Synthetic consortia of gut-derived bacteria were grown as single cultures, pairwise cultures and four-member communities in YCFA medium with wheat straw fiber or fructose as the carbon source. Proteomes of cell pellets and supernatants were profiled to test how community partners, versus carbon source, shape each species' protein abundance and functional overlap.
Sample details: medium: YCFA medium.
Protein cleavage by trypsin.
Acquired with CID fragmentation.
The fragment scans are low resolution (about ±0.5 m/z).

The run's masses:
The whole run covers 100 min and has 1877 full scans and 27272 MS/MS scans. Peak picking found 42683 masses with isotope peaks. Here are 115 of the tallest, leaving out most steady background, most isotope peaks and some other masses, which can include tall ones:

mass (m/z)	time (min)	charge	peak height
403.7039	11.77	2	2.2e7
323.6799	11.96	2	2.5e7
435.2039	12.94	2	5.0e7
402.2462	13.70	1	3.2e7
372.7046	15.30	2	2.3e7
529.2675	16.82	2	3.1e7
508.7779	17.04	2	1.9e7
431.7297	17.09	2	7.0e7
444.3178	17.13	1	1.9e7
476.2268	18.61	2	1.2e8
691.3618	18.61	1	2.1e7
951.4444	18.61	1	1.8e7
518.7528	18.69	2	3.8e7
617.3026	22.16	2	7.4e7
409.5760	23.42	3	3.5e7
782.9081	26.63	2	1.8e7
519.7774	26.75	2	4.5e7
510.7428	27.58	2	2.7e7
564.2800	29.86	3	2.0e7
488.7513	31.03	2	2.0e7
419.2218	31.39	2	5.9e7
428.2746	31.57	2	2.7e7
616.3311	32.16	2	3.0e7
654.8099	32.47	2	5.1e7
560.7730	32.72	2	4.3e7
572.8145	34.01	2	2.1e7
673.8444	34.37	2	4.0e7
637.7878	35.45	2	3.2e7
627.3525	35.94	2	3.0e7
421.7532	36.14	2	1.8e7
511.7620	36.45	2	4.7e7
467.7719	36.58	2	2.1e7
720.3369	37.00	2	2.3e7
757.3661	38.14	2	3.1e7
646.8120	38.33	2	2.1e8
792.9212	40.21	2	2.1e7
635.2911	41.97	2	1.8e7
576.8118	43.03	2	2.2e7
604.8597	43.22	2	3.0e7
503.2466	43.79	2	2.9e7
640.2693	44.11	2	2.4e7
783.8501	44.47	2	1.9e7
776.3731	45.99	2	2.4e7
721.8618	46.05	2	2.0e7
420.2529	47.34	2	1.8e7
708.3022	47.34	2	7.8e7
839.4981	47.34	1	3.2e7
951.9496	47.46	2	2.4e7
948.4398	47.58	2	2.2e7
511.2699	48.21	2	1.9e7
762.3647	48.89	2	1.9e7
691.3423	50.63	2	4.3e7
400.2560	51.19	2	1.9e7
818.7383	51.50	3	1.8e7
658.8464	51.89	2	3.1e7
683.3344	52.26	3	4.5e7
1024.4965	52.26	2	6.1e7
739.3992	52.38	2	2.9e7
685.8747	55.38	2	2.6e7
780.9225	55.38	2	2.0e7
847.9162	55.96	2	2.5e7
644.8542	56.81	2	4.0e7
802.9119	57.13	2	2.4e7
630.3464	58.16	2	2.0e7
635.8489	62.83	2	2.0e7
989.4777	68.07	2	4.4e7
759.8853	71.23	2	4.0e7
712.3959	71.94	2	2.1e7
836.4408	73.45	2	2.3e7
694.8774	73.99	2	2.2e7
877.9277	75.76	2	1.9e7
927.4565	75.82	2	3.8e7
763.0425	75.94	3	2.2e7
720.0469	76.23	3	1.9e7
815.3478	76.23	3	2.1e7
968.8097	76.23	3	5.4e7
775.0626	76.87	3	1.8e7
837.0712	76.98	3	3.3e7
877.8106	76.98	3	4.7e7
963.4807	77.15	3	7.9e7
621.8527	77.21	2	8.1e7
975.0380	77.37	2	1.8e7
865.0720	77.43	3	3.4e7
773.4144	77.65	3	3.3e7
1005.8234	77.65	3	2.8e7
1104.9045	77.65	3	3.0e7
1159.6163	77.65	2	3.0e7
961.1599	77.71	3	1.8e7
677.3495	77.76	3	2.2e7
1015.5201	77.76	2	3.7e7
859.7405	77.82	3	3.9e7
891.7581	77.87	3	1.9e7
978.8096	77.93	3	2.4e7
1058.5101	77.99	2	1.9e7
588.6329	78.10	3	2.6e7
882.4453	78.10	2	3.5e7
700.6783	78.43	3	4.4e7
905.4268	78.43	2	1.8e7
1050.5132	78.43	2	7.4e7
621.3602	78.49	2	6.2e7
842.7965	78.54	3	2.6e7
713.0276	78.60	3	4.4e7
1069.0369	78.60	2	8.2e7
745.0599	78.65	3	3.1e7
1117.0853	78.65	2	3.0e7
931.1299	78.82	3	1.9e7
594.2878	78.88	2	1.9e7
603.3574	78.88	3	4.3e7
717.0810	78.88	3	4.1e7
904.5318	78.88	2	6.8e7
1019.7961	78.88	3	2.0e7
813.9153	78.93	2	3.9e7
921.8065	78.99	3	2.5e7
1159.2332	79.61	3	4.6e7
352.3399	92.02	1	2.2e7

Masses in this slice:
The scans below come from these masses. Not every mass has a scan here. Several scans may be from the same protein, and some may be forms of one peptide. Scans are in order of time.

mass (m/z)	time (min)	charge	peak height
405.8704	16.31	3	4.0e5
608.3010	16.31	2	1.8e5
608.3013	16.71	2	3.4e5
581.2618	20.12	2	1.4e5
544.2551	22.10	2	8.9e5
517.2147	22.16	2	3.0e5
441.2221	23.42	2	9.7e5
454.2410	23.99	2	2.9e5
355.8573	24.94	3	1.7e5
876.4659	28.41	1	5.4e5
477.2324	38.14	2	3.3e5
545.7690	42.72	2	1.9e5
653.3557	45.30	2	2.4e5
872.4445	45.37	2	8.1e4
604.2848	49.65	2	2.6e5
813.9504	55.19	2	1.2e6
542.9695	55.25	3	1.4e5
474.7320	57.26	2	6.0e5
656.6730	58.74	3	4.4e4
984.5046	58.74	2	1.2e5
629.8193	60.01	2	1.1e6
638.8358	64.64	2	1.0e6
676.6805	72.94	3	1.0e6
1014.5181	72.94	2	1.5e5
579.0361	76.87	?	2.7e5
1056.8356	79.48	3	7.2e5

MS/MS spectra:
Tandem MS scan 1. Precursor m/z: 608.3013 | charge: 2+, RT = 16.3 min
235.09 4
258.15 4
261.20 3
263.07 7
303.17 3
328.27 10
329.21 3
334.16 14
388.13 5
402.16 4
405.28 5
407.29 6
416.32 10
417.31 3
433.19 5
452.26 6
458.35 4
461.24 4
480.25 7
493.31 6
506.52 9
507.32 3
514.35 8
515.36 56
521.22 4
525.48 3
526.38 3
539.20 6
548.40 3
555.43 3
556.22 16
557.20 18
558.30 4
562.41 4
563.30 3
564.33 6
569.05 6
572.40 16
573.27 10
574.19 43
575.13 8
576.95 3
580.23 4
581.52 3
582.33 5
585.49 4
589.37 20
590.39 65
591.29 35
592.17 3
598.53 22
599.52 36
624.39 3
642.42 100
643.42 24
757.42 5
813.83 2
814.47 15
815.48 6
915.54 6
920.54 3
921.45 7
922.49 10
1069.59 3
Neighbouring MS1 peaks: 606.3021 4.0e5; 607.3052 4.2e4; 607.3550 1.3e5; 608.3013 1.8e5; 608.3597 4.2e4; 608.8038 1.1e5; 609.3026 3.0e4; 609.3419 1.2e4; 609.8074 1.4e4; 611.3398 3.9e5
What each peak is: 642.42: y5; 515.36: y9++; 574.19: b6; 599.52: prec-H2O++; 643.42: y5 M+1; 557.20: b6-NH3; 556.22: b6-H2O; 814.47: y7; 416.32: y3; 506.52: y9-H2O++; 575.13: b6 M+1; 915.54: y8; 815.48: y7 M+1; 757.42: y6; 558.30: b6-NH3 M+1; 402.16: b4; 303.17: y2; 624.39: y5-H2O; 1069.59: b10; 417.31: y3 M+1
Putative peptide: ADNTGDPELRK
Estimated probability: 0.99
Source protein: Methionyl-tRNA synthetase (SAMN02745229_03017, A0A1M6AS48, Butyrivibrio fibrisolvens)

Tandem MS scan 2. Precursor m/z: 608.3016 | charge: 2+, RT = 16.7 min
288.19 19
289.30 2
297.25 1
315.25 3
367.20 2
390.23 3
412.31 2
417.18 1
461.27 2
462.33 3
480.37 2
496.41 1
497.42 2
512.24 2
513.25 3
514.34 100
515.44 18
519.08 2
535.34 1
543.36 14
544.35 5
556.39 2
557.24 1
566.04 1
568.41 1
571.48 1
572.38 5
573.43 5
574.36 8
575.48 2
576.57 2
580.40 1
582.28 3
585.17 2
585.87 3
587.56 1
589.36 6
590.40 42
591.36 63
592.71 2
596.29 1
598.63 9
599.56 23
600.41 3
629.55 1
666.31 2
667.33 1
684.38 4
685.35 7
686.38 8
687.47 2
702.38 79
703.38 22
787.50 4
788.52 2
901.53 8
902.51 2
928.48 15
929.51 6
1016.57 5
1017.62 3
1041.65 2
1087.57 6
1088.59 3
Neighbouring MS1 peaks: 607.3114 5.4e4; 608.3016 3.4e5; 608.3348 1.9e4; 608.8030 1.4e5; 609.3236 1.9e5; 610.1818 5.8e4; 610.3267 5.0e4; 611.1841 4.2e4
What each peak is: 514.34: y4; 702.38: b7; 599.56: prec-H2O++; 703.38: b7 M+1; 288.19: y2; 515.44: y4 M+1; 928.48: b9; 686.38: y6; 901.53: y8; 685.35: b7-NH3; 929.51: b9 M+1; 1087.57: y10; 1016.57: y9; 787.50: y7; 684.38: b7-H2O; 1088.59: y10 M+1; 315.25: b3; 1017.62: y9 M+1; 513.25: b5-NH3; 902.51: y8 M+1; 512.24: b5-H2O; 687.47: y6 M+1; 412.31: b4-NH3; 1041.65: b10; 788.52: y7 M+1
Putative peptide: KADNTGDPELR
Estimated probability: 0.99
Source protein: Methionyl-tRNA synthetase (SAMN02745229_03017, A0A1M6AS48, Butyrivibrio fibrisolvens)

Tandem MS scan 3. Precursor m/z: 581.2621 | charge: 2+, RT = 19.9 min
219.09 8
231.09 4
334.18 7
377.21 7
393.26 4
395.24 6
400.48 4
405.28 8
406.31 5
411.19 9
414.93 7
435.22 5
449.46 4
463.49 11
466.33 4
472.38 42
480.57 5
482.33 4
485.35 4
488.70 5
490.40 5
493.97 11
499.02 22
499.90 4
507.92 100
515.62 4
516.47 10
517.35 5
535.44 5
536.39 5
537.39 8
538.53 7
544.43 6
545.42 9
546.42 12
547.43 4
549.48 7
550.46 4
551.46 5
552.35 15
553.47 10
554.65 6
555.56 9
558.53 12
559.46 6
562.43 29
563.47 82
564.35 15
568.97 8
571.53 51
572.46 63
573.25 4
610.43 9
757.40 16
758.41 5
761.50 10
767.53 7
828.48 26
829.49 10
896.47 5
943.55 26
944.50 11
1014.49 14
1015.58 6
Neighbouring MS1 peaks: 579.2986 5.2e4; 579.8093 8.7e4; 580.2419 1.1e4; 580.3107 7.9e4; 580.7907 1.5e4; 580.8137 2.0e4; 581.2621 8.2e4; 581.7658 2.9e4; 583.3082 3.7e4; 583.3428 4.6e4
What each peak is: 507.92: b9++; 572.46: prec-H2O++; 472.38: b8++; 828.48: b7; 943.55: b8; 757.40: b6; 552.35: y5; 1014.49: b9; 944.50: b8 M+1; 829.49: b7 M+1; 610.43: b5; 405.28: y4; 219.09: y2; 767.53: y7; 377.21: b3-H2O; 334.18: y3; 395.24: b3; 758.41: b6 M+1; 896.47: y8; 482.33: b4
Putative peptide: KHESQFADAE
Estimated probability: 0.99
Source protein: Methionyl-tRNA synthetase (SAMN02745229_03017, A0A1M6AS48, Butyrivibrio fibrisolvens)

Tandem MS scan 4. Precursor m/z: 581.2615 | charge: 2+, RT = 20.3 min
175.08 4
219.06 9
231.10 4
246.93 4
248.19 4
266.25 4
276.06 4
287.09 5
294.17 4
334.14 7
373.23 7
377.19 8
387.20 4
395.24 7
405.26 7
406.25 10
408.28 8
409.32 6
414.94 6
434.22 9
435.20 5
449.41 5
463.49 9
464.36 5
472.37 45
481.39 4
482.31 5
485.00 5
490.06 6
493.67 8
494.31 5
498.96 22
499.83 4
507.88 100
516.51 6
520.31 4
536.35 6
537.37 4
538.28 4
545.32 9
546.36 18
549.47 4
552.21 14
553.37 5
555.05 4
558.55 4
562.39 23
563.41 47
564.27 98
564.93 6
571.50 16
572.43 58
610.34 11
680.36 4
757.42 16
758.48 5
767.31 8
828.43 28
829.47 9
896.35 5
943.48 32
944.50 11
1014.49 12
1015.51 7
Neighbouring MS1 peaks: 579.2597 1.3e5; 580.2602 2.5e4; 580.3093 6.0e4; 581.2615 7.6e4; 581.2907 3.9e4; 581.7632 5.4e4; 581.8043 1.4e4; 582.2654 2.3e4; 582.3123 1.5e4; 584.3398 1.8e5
Same precursor as scan 3 and at about the same time. Recurring here: that scan's b9, b9++, y2, y3, y4, y5, y7 and y8.
What each peak is: 507.88: b9++; 572.43: prec-H2O++; 472.37: b8++; 943.48: b8; 828.43: b7; 757.42: b6; 552.21: y5; 1014.49: b9; 610.34: b5; 944.50: b8 M+1; 829.47: b7 M+1; 219.06: y2; 767.31: y7; 377.19: b3-H2O; 395.24: b3; 405.26: y4; 334.14: y3; 553.37: y5 M+1; 896.35: y8; 482.31: b4; 758.48: b6 M+1; 266.25: b2; 680.36: y6; 387.20: y4-H2O; 248.19: b2-H2O
Putative peptide: KHESQFADAE
Estimated probability: 0.99
Source protein: Methionyl-tRNA synthetase (SAMN02745229_03017, A0A1M6AS48, Butyrivibrio fibrisolvens)

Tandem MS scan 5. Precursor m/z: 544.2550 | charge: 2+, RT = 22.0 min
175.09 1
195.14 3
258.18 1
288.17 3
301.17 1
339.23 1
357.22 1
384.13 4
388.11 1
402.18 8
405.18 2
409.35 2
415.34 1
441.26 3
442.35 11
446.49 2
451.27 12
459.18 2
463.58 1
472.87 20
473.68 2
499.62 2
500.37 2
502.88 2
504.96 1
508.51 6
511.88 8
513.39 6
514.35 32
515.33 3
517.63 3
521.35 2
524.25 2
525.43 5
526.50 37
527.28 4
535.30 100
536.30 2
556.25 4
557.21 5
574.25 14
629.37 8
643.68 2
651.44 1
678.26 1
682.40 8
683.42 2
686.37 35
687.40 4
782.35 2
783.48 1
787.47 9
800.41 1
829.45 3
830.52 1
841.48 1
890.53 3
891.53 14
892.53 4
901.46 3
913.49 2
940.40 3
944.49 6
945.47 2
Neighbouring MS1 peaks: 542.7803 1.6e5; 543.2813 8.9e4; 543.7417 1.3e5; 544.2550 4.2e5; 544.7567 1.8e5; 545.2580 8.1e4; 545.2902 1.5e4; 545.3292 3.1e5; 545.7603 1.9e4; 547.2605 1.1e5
Relative to scan 1, this peptide measures about 128.09 Da lighter. The peaks in common include that scan's b4 and b6. Moved by the same mass: scan 1's y3 to 288.17 (y2 here), y5 to 514.35 (y4 here), y6 to 629.37 (y5 here), y7 to 686.37 (y6 here), y8 to 787.47 (y7 here).
What each peak is: 535.30: prec-H2O++; 686.37: y6; 514.35: y4; 574.25: b6; 451.27: y8++; 442.35: y8-H2O++; 787.47: y7; 402.18: b4; 629.37: y5; 557.21: b6-NH3; 556.25: b6-H2O; 384.13: b4-H2O; 687.40: y6 M+1; 441.26: b5-H2O; 288.17: y2; 901.46: y8; 515.33: y4 M+1; 459.18: b5; 782.35: b8-H2O; 913.49: b9; 783.48: b8-H2O M+1
Putative peptide: ADNTGDPELR
Estimated probability: 0.99
Source protein: Methionyl-tRNA synthetase (SAMN02745229_03017, A0A1M6AS48, Butyrivibrio fibrisolvens)

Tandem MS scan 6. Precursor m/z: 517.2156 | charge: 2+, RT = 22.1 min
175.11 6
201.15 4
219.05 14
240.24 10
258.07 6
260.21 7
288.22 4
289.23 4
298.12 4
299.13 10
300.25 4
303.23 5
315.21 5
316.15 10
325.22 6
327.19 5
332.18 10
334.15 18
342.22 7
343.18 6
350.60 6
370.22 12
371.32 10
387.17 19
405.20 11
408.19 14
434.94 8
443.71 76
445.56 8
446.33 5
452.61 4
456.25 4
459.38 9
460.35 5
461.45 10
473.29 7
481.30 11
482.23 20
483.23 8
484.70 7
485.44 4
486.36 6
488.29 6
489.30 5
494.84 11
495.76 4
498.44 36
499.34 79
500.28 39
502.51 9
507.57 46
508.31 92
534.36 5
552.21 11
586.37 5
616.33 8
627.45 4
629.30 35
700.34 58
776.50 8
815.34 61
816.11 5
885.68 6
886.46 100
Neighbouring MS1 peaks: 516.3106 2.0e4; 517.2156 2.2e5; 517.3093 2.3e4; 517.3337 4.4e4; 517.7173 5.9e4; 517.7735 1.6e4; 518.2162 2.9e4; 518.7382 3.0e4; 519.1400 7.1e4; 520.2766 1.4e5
Against scan 4, this peptide measures about 128.09 Da lighter. The peaks in common include that scan's y2, y3, y4 and y5. Moved by the same mass, divided by the ion's charge: scan 4's b5 to 482.23 (b4 here), b6 to 629.30 (b5 here), b7 to 700.34 (b6 here), b8 to 815.34 (b7 here), b8++ to 408.19 (b7++ here).
What each peak is: 886.46: b8; 508.31: prec-H2O++; 443.71: b8++; 815.34: b7; 700.34: b6; 629.30: b5; 482.23: b4; 387.17: y4-H2O; 334.15: y3; 219.05: y2; 408.19: b7++; 552.21: y5; 405.20: y4; 316.15: y3-H2O; 483.23: b4 M+1; 201.15: y2-H2O
Putative peptide: HESQFADAE
Estimated probability: 0.80
Source protein: Methionyl-tRNA synthetase (SAMN02745229_03017, A0A1M6AS48, Butyrivibrio fibrisolvens), if the peptide is right

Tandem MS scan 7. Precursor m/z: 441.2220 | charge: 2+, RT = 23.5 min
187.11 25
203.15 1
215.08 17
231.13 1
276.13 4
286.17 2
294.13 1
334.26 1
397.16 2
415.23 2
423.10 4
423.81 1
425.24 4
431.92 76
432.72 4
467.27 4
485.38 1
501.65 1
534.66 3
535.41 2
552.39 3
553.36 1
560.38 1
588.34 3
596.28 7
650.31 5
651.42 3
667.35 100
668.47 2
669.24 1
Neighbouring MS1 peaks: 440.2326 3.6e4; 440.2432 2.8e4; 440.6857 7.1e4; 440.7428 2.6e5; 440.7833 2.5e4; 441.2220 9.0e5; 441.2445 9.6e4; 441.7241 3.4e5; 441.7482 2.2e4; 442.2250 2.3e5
What each peak is: 667.35: y5; 431.92: prec-H2O++; 187.11: a2; 215.08: b2; 596.28: y4; 650.31: y5-NH3; 467.27: y3; 397.16: b4-H2O; 415.23: b4; 668.47: y5 M+1
Putative peptide: TIAEYER
Estimated probability: 0.65
Source protein: Methionyl-tRNA synthetase (SAMN02745229_03017, A0A1M6AS48, Butyrivibrio fibrisolvens), if the peptide is right

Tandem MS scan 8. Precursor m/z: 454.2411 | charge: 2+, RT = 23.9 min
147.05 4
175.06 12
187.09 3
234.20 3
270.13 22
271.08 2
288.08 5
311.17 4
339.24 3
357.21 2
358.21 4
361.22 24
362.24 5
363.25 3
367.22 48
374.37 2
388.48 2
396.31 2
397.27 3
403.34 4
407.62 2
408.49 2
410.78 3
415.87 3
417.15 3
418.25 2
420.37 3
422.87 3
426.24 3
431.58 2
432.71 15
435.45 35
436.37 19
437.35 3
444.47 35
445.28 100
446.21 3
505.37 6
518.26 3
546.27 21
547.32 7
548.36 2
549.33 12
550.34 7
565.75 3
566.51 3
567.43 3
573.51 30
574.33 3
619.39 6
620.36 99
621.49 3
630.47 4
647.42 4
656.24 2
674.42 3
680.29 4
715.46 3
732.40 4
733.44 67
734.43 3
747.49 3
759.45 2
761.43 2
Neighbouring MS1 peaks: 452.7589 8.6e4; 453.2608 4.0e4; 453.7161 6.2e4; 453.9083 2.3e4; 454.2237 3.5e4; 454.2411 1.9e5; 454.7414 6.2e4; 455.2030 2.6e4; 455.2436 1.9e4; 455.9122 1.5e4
What each peak is: 445.28: prec-H2O++; 620.36: y6; 733.44: y7; 367.22: y7++; 270.13: b3-H2O; 175.06: b2; 505.37: y5; 288.08: b3; 403.34: b4; 715.46: y7-H2O; 621.49: y6 M+1; 734.43: y7 M+1; 674.42: b7; 234.20: y2; 761.43: b8
Putative peptide: SSIN(+0.98)GTLSK
Estimated probability: 0.99
Source protein: RND related barrel-sandwich hybrid domain-containing protein (SAMN02745229_01088, A0A1M5WPN9, Butyrivibrio fibrisolvens)

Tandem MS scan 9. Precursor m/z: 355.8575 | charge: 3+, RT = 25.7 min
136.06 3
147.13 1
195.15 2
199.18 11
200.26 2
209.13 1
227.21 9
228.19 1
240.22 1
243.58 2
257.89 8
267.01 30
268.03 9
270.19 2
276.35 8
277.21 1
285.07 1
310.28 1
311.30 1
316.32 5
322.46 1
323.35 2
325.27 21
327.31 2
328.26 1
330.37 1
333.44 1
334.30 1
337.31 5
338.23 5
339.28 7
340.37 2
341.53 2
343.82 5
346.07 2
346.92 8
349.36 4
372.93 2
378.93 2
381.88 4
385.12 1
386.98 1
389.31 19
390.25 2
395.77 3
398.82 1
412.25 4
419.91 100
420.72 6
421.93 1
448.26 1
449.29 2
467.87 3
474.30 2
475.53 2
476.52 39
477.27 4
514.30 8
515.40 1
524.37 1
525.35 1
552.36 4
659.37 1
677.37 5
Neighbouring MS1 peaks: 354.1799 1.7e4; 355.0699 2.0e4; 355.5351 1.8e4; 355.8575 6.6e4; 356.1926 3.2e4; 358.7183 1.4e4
What each peak is: 389.31: y3; 257.89: b4++; 514.30: b4; 276.35: y2; 339.28: b5++; 677.37: b5; 552.36: y4; 136.06: Y immonium; 395.77: b6++; 195.15: y3++; 390.25: y3 M+1; 515.40: b4 M+1
Putative peptide: KQEQYIEK
Estimated probability: 0.70
Source protein: Uncharacterized protein (MELS_1764, G0VRU3, Megasphaera elsdenii), if the peptide is right

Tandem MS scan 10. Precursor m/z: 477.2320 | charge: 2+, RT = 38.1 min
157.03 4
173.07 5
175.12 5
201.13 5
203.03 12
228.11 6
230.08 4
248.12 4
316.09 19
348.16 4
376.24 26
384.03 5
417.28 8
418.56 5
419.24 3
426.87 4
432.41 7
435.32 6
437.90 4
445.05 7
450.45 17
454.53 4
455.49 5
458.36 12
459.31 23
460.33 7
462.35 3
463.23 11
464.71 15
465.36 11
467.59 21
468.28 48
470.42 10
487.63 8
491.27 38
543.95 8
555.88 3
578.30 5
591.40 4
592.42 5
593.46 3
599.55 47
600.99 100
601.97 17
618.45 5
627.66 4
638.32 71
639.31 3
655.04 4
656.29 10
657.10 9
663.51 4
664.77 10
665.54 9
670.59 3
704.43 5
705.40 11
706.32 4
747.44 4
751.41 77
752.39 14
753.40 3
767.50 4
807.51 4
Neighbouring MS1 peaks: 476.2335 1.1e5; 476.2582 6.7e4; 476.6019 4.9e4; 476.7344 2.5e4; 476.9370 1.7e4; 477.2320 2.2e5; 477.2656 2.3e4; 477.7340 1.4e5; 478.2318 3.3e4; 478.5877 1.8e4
What each peak is: 751.41: y6; 638.32: y5; 468.28: prec-H2O++; 491.27: y4; 376.24: y3; 316.09: b3; 752.39: y6 M+1; 203.03: b2; 463.23: b4; 175.12: a2; 578.30: b5; 248.12: y2; 706.32: b6; 807.51: b7; 639.31: y5 M+1
Putative peptide: SDLFDQTK
Estimated probability: 0.99
Source protein: RND related barrel-sandwich hybrid domain-containing protein (SAMN02745229_01088, A0A1M5WPN9, Butyrivibrio fibrisolvens)

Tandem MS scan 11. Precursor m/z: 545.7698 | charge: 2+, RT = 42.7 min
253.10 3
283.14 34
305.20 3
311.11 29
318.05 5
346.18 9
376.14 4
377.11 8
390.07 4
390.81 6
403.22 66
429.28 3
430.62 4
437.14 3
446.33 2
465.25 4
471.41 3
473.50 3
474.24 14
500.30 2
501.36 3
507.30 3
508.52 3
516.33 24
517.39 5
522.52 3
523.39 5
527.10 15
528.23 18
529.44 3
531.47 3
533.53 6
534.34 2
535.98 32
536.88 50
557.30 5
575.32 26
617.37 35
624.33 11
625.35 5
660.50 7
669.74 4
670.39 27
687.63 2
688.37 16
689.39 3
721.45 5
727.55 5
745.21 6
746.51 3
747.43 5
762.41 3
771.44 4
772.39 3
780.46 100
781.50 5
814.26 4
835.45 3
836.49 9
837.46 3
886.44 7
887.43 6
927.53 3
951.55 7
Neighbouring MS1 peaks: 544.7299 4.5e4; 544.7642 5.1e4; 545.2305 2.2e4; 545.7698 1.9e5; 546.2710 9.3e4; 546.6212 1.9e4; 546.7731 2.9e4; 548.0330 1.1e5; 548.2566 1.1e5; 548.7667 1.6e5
What each peak is: 780.46: y7; 403.22: y4; 536.88: prec-H2O++; 617.37: y6; 283.14: a2; 311.11: b2; 670.39: b5-H2O; 575.32: b4; 516.33: y5; 688.37: b5; 474.24: b3; 346.18: y3; 517.39: y5 M+1; 781.50: y7 M+1; 557.30: b4-H2O; 927.53: y8; 689.39: b5 M+1; 762.41: y7-H2O; 446.33: a3
Putative peptide: YFYTIGGNR
Estimated probability: 0.99
Source protein: Xylose transport system permease protein XylH (SAMN02745229_00828, A0A1M5V296, Butyrivibrio fibrisolvens)

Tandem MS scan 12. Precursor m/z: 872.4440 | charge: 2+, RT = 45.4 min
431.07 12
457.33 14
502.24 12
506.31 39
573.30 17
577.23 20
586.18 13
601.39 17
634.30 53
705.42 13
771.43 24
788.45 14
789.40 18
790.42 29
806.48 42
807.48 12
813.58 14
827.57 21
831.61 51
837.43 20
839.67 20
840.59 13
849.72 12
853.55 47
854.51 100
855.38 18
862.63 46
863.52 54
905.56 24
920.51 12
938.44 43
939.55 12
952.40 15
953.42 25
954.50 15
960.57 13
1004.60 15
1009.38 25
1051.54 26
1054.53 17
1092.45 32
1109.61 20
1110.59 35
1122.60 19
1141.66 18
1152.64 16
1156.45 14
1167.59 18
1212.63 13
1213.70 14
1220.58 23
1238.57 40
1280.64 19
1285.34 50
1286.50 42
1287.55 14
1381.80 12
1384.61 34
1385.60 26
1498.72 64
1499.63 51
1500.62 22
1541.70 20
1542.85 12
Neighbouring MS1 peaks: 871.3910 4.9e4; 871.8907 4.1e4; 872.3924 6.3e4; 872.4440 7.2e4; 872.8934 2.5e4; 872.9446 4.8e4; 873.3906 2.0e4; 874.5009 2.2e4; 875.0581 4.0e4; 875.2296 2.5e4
What each peak is: 863.52: prec-H2O++; 634.30: y6; 938.44: b9; 806.48: y8; 1238.57: b13; 506.31: y4; 1110.59: b11; 1092.45: b11-H2O; 905.56: y9; 771.43: y15++; 1220.58: y12 or b13-H2O; 1541.70: y15; 577.23: y5; 1167.59: b12; 789.40: y8-NH3; 1004.60: y10; 788.45: y8-H2O; 705.42: y7; 807.48: y8 M+1; 1542.85: y15 M+1; 939.55: b9 M+1; 920.51: b9-H2O
Putative peptide: TTFSSSEVVTAGAPVYK
Estimated probability: 0.99
Source protein: RND related barrel-sandwich hybrid domain-containing protein (SAMN02745229_01088, A0A1M5WPN9, Butyrivibrio fibrisolvens)

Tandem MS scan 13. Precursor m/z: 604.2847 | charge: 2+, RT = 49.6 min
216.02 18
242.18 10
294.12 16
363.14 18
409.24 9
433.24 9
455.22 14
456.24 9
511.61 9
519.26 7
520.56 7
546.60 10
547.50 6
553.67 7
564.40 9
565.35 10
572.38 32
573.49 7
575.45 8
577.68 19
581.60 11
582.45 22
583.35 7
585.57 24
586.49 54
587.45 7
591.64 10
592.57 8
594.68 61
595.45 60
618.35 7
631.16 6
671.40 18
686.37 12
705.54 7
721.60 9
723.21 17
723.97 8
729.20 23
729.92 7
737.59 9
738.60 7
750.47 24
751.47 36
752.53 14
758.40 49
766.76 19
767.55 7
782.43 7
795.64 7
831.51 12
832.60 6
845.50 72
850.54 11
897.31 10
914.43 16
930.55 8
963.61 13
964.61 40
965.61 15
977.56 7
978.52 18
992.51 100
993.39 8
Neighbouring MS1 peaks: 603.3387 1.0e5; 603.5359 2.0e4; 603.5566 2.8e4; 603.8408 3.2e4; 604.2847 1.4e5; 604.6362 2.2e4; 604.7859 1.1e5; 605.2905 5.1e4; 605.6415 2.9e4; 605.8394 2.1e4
What each peak is: 992.51: y8; 845.50: y7; 758.40: y6; 572.38: y4; 671.40: y5; 216.02: b2; 363.14: b3; 914.43: b8; 294.12: y2; 897.31: b8-NH3; 409.24: y3; 433.24: b4-NH3; 993.39: y8 M+1; 618.35: b6-H2O; 782.43: b7-NH3; 573.49: y4 M+1; 519.26: b5-H2O
Putative peptide: TNFSSVYDFK
Estimated probability: 0.99
Source protein: RND related barrel-sandwich hybrid domain-containing protein (SAMN02745229_01088, A0A1M5WPN9, Butyrivibrio fibrisolvens)

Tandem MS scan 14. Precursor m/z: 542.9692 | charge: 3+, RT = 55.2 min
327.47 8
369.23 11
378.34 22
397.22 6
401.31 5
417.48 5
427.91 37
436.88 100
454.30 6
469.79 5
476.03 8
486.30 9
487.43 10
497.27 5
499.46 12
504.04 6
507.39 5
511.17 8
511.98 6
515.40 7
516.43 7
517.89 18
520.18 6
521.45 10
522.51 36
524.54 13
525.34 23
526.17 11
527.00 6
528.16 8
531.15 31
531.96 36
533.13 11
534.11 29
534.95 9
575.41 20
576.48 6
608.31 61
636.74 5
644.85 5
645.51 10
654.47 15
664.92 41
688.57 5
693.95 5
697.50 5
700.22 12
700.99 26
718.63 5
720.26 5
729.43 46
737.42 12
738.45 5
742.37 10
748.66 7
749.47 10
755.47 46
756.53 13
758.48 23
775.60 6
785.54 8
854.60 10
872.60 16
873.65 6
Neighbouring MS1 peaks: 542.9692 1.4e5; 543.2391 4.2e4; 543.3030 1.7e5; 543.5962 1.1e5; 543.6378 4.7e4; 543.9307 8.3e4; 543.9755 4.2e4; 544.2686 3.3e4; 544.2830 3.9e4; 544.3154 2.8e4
What each peak is: 436.88: y8++; 608.31: y11++; 755.47: b7; 378.34: b7++; 575.41: y5; 517.89: b10-H2O++; 872.60: y8; 654.47: b6; 756.53: b7 M+1; 737.42: b7-H2O; 369.23: b7-H2O++; 487.43: y9++; 873.65: y8 M+1; 775.60: y7; 697.50: b13++
Putative peptide: IPSNEITPSIVELSK
Estimated probability: 0.99
Source protein: Methionyl-tRNA synthetase (SAMN02745229_03017, A0A1M6AS48, Butyrivibrio fibrisolvens)

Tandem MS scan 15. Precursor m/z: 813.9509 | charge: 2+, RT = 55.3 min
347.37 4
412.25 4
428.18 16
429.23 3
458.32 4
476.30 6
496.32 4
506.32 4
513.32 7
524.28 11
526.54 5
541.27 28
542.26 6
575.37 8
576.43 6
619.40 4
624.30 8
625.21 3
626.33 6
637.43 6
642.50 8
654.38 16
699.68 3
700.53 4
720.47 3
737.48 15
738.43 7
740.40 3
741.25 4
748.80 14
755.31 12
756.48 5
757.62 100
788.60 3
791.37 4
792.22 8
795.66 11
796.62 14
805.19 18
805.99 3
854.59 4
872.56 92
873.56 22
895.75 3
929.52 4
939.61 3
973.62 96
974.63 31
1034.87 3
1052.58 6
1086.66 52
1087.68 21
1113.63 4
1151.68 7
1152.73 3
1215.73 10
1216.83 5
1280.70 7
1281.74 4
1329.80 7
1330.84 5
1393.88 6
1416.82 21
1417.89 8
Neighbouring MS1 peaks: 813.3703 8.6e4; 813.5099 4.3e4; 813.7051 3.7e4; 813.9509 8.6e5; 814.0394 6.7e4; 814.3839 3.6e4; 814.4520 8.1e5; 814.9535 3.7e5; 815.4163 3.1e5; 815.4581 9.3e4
The same neutral mass as scan 14, at another charge and at about the same time. Shared peaks include that scan's b6, b7, y5 and y8.
What each peak is: 757.62: y14++; 973.62: y9; 872.56: y8; 1086.66: y10; 974.63: y9 M+1; 541.27: b5; 873.56: y8 M+1; 1416.82: y13; 1087.68: y10 M+1; 805.19: prec-H2O++; 654.38: b6; 737.48: b7-H2O; 755.31: b7; 524.28: b5-NH3; 1215.73: y11; 1417.89: y13 M+1; 575.37: y5; 1280.70: b12; 1151.68: b11; 1329.80: y12; 513.32: a5; 637.43: b6-NH3; 1393.88: b13; 626.33: a6; 476.30: y4; 1052.58: b10; 542.26: b5 M+1; 1330.84: y12 M+1; 1216.83: y11 M+1; 756.48: b7 M+1; 854.59: y8-H2O; 347.37: y3; 1281.74: b12 M+1; 458.32: y4-H2O; 412.25: b4; 1152.73: b11 M+1; 939.61: b9
Putative peptide: IPSNEITPSIVELSK
Estimated probability: 0.99
Source protein: Methionyl-tRNA synthetase (SAMN02745229_03017, A0A1M6AS48, Butyrivibrio fibrisolvens)

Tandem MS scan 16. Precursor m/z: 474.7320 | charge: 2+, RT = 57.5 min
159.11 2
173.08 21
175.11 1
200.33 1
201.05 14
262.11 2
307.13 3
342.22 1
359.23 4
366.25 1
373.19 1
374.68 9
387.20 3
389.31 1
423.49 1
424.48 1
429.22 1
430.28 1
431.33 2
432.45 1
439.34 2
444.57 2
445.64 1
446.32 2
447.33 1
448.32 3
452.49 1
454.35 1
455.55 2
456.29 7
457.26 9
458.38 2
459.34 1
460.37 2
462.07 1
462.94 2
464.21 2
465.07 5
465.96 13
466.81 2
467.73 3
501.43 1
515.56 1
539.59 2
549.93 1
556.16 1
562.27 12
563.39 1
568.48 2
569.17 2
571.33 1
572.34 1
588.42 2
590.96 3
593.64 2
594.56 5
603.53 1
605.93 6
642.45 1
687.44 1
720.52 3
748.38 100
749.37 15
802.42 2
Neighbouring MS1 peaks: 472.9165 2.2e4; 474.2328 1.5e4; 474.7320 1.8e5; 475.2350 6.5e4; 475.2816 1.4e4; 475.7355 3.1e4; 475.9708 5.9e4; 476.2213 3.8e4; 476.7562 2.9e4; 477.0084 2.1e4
What each peak is: 748.38: y5; 173.08: a2; 749.37: y5 M+1; 201.05: b2; 465.96: prec-H2O++; 562.27: y4; 374.68: y5++; 359.23: a3; 387.20: b3; 448.32: y3; 262.11: y2; 563.39: y4 M+1
Putative peptide: SLWNWDK
Estimated probability: 0.90
Source protein: Methionyl-tRNA synthetase (SAMN02745229_03017, A0A1M6AS48, Butyrivibrio fibrisolvens)

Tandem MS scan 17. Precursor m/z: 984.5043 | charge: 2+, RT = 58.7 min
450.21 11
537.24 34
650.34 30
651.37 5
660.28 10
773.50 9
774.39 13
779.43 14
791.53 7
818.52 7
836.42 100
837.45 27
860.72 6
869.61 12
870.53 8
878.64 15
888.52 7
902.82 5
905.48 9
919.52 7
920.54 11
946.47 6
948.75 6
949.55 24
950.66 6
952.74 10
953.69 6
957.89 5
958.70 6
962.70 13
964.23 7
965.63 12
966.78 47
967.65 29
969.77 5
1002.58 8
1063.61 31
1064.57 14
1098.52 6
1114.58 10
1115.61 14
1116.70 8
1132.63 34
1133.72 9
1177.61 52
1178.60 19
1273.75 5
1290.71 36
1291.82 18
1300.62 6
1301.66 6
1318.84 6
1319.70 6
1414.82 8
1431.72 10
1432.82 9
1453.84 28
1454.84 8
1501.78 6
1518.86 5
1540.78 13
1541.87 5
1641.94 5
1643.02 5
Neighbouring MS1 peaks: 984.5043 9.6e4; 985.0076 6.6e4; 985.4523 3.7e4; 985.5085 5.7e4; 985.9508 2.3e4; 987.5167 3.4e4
What each peak is: 836.42: y8; 1177.61: y11; 1290.71: y12; 1132.63: b10; 537.24: y5; 1063.61: y10; 650.34: y6; 1453.84: y13; 837.45: y8 M+1; 949.55: y9; 1178.60: y11 M+1; 1291.82: y12 M+1; 878.64: y16++; 1064.57: y10 M+1; 779.43: y7; 1115.61: b10-NH3; 774.39: b7-NH3; 1540.78: y14; 869.61: y16-H2O++; 450.21: y4; 660.28: b6-H2O; 1431.72: b13; 1114.58: b10-H2O; 1133.72: b10 M+1; 773.50: b7-H2O; 905.48: b8; 1432.82: b13 M+1; 1002.58: b9-NH3; 1454.84: y13 M+1; 1116.70: b10-NH3 M+1; 1414.82: b13-NH3; 888.52: b8-NH3; 818.52: y8-H2O; 791.53: b7; 1301.66: b12-NH3; 1318.84: b12; 1319.70: b12 M+1; 1300.62: b12-H2O; 1501.78: b14-NH3; 950.66: y9 M+1; 1273.75: y12-NH3; 1641.94: y15; 1541.87: y14 M+1; 651.37: y6 M+1; 1643.02: y15 M+1; 1518.86: b14
Putative peptide: LVNTSYLNNIGELSSSTR
Estimated probability: 0.99
Source protein: RND related barrel-sandwich hybrid domain-containing protein (SAMN02745229_01088, A0A1M5WPN9, Butyrivibrio fibrisolvens)

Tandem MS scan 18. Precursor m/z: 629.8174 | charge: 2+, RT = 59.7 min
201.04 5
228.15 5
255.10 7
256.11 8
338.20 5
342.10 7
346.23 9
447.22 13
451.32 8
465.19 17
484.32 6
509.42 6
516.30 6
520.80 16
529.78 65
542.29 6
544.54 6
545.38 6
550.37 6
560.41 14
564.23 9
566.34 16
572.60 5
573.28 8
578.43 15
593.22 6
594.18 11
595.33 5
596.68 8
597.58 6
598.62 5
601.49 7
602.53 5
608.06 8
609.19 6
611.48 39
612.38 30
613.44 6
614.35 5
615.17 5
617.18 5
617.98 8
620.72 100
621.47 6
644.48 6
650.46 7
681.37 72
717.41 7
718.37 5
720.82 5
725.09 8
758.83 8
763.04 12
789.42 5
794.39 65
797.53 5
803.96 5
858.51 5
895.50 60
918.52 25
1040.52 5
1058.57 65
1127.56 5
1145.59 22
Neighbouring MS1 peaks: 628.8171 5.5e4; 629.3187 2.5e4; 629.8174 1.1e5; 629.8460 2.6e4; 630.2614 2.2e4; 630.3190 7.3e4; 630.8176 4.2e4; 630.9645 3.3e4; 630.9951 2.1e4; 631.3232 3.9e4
What each peak is: 620.72: prec-H2O++; 681.37: y5; 794.39: y6; 529.78: y8++; 1058.57: y8; 895.50: y7; 1145.59: y9; 465.19: b4; 566.34: y4; 520.80: y8-H2O++; 578.43: b5; 560.41: b5-H2O; 447.22: b4-H2O; 346.23: b3-H2O; 451.32: y3; 573.28: y9++; 550.37: a5; 201.04: b2; 1127.56: y9-H2O; 1040.52: y8-H2O
Putative peptide: ISYTLDDYIR
Estimated probability: 0.99
Source protein: Methionyl-tRNA synthetase (SAMN02745229_03017, A0A1M6AS48, Butyrivibrio fibrisolvens)

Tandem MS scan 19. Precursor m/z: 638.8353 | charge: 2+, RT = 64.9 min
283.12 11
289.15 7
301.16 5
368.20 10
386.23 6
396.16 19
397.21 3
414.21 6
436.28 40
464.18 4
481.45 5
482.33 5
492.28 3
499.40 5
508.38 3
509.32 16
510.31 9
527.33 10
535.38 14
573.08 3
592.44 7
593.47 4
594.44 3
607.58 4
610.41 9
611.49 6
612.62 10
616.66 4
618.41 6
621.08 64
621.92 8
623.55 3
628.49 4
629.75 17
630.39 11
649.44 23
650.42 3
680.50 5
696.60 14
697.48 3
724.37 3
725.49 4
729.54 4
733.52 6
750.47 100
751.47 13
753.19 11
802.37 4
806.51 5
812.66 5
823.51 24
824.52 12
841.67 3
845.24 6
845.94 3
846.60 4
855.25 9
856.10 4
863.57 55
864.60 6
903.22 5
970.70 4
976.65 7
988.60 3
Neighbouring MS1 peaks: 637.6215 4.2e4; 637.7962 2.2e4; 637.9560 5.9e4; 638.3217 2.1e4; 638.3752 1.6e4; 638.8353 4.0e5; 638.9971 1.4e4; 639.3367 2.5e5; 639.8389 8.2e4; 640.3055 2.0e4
What each peak is: 750.47: y6; 863.57: y7; 436.28: y3; 823.51: b8-H2O; 649.44: y5; 396.16: b4-H2O; 629.75: prec-H2O++; 509.32: b5-H2O; 535.38: y4; 751.47: y6 M+1; 283.12: b3-H2O; 527.33: b5; 610.41: b6-H2O; 976.65: y8; 289.15: y2; 386.23: a4; 864.60: y7 M+1; 414.21: b4; 733.52: y6-NH3; 499.40: a5; 301.16: b3; 628.49: b6; 725.49: b7-NH3; 846.60: y7-NH3; 724.37: b7-H2O; 650.42: y5 M+1; 988.60: b9
Putative peptide: EGNLLTNVFNR
Estimated probability: 0.99
Source protein: Methionyl-tRNA synthetase (SAMN02745229_03017, A0A1M6AS48, Butyrivibrio fibrisolvens)

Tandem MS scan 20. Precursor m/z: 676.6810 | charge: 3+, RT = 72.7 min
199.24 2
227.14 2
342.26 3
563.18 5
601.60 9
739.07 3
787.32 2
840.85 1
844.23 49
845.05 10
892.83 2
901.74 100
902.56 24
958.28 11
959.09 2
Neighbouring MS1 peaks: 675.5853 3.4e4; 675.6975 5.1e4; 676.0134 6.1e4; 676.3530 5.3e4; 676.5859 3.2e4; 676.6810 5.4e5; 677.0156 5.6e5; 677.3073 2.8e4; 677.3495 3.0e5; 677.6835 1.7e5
What each peak is: 901.74: y16++; 844.23: y15++; 958.28: y17++; 601.60: y16+++; 563.18: y15+++; 342.26: b3; 739.07: y13++; 227.14: b2; 199.24: a2
Putative peptide: ILDPISSYVGDLDNHELK
Estimated probability: 0.60
Source protein: Methionyl-tRNA synthetase (SAMN02745229_03017, A0A1M6AS48, Butyrivibrio fibrisolvens), if the peptide is right

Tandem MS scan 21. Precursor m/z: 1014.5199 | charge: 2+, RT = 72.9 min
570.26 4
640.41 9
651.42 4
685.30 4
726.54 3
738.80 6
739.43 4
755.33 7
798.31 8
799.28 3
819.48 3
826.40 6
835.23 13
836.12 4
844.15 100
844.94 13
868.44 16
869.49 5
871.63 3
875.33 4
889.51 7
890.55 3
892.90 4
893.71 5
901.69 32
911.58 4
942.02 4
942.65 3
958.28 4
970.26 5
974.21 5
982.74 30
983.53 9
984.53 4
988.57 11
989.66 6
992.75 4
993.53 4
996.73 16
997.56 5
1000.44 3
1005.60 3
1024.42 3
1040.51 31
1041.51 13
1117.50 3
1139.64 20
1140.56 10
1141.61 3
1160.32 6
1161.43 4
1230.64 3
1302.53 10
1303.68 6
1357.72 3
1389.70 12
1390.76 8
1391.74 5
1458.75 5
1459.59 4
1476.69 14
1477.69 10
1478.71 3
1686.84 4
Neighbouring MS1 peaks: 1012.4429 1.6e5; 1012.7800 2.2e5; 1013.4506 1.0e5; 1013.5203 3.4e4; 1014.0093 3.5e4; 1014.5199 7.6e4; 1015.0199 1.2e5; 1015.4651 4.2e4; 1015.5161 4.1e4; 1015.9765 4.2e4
What each peak is: 844.15: y15++; 901.69: y16++; 1040.51: y9; 1139.64: y10; 868.44: y7; 1476.69: y13; 835.23: y15-H2O++; 1041.51: y9 M+1; 1389.70: y12; 988.57: b9; 1140.56: y10 M+1; 1302.53: y11; 1477.69: y13 M+1; 983.53: y8; 640.41: y5; 1390.76: y12 M+1; 889.51: b8; 755.33: y6; 1303.68: y11 M+1; 989.66: b9 M+1; 869.49: y7 M+1; 1458.75: y13-H2O; 984.53: y8 M+1; 1686.84: y15; 1459.59: y13-H2O M+1; 726.54: b7; 871.63: b8-H2O; 890.55: b8 M+1; 1005.60: prec-H2O++
Putative peptide: ILDPISSYVGDLDNHELK
Estimated probability: 0.99
Source protein: Methionyl-tRNA synthetase (SAMN02745229_03017, A0A1M6AS48, Butyrivibrio fibrisolvens)

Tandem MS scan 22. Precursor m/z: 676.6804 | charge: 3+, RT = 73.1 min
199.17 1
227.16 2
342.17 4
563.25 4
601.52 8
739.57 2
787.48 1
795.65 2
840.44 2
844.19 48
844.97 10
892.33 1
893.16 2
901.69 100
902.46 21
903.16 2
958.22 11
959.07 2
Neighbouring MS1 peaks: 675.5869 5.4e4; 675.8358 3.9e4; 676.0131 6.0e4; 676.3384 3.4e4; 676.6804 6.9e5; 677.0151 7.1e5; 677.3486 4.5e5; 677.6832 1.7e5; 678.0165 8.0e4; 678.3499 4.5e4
What each peak is: 901.69: y16++; 844.19: y15++; 958.22: y17++; 601.52: y16+++; 563.25: y15+++; 342.17: b3; 227.16: b2; 795.65: y14++
Putative peptide: ILDPISSYVGDLDNHELK
Estimated probability: 0.60
Source protein: Methionyl-tRNA synthetase (SAMN02745229_03017, A0A1M6AS48, Butyrivibrio fibrisolvens), if the peptide is right

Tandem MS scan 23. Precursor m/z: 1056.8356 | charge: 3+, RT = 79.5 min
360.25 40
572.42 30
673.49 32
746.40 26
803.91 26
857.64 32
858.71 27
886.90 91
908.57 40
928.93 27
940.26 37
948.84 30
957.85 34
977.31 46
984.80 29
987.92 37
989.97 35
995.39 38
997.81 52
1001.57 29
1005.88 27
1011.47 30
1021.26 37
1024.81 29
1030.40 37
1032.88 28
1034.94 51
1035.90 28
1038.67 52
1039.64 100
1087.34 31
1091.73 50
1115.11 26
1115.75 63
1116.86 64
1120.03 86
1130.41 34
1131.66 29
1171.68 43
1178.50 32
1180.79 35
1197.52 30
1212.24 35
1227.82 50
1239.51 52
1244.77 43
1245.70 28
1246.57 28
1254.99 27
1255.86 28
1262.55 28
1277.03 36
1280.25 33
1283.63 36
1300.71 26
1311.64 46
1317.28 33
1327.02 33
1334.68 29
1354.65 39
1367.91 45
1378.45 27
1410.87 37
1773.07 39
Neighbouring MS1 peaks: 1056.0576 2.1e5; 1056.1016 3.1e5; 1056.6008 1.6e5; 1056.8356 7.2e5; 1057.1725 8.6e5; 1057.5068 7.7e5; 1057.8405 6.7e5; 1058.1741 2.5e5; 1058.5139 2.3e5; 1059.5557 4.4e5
What each peak is: none made
Putative peptide: not identified

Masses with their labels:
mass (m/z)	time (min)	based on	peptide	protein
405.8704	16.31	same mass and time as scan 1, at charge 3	ADNTGDPELRK	Methionyl-tRNA synthetase (A0A1M6AS48)
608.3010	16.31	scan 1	ADNTGDPELRK	Methionyl-tRNA synthetase (A0A1M6AS48)
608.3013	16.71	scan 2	KADNTGDPELR	Methionyl-tRNA synthetase (A0A1M6AS48)
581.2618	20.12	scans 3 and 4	KHESQFADAE	Methionyl-tRNA synthetase (A0A1M6AS48)
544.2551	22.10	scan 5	ADNTGDPELR	Methionyl-tRNA synthetase (A0A1M6AS48)
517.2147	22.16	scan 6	HESQFADAE (uncertain)	Methionyl-tRNA synthetase (A0A1M6AS48), if the peptide is right
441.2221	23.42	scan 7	TIAEYER (uncertain)	Methionyl-tRNA synthetase (A0A1M6AS48), if the peptide is right
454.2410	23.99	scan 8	SSIN(+0.98)GTLSK	RND related barrel-sandwich hybrid domain-containing protein (A0A1M5WPN9)
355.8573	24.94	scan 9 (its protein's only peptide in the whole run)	KQEQYIEK (uncertain)	Uncharacterized protein (G0VRU3), if the peptide is right (rests on one peptide)
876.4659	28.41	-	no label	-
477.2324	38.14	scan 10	SDLFDQTK	RND related barrel-sandwich hybrid domain-containing protein (A0A1M5WPN9)
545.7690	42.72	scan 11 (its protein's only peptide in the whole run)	YFYTIGGNR	Xylose transport system permease protein XylH (A0A1M5V296) (rests on one peptide)
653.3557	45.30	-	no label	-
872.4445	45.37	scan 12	TTFSSSEVVTAGAPVYK	RND related barrel-sandwich hybrid domain-containing protein (A0A1M5WPN9)
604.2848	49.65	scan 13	TNFSSVYDFK	RND related barrel-sandwich hybrid domain-containing protein (A0A1M5WPN9)
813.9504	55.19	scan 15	IPSNEITPSIVELSK	Methionyl-tRNA synthetase (A0A1M6AS48)
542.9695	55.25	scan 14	IPSNEITPSIVELSK	Methionyl-tRNA synthetase (A0A1M6AS48)
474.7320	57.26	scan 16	SLWNWDK	Methionyl-tRNA synthetase (A0A1M6AS48)
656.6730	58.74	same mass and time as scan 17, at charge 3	LVNTSYLNNIGELSSSTR	RND related barrel-sandwich hybrid domain-containing protein (A0A1M5WPN9)
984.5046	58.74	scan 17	LVNTSYLNNIGELSSSTR	RND related barrel-sandwich hybrid domain-containing protein (A0A1M5WPN9)
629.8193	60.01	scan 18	ISYTLDDYIR	Methionyl-tRNA synthetase (A0A1M6AS48)
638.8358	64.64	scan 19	EGNLLTNVFNR	Methionyl-tRNA synthetase (A0A1M6AS48)
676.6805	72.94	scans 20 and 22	ILDPISSYVGDLDNHELK (uncertain)	Methionyl-tRNA synthetase (A0A1M6AS48), if the peptide is right
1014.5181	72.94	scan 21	ILDPISSYVGDLDNHELK	Methionyl-tRNA synthetase (A0A1M6AS48)
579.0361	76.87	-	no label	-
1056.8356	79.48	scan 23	no label	-

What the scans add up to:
- Scans 1, 2, 3, 4, 5, 14, 15, 16, 18, 19 and 21: 9 peptides of Methionyl-tRNA synthetase (SAMN02745229_03017, A0A1M6AS48, Butyrivibrio fibrisolvens). These scans cover residues 493-503, 520-534, 552-561, 573-584, 621-645 and 656-665 of its 665 residues. Scans 6, 7, 20 and 22 may belong here too.
- Scans 8, 10, 12, 13 and 17: 5 peptides of RND related barrel-sandwich hybrid domain-containing protein (SAMN02745229_01088, A0A1M5WPN9, Butyrivibrio fibrisolvens). These scans cover residues 144-180, 210-217 and 221-237 of its 466 residues.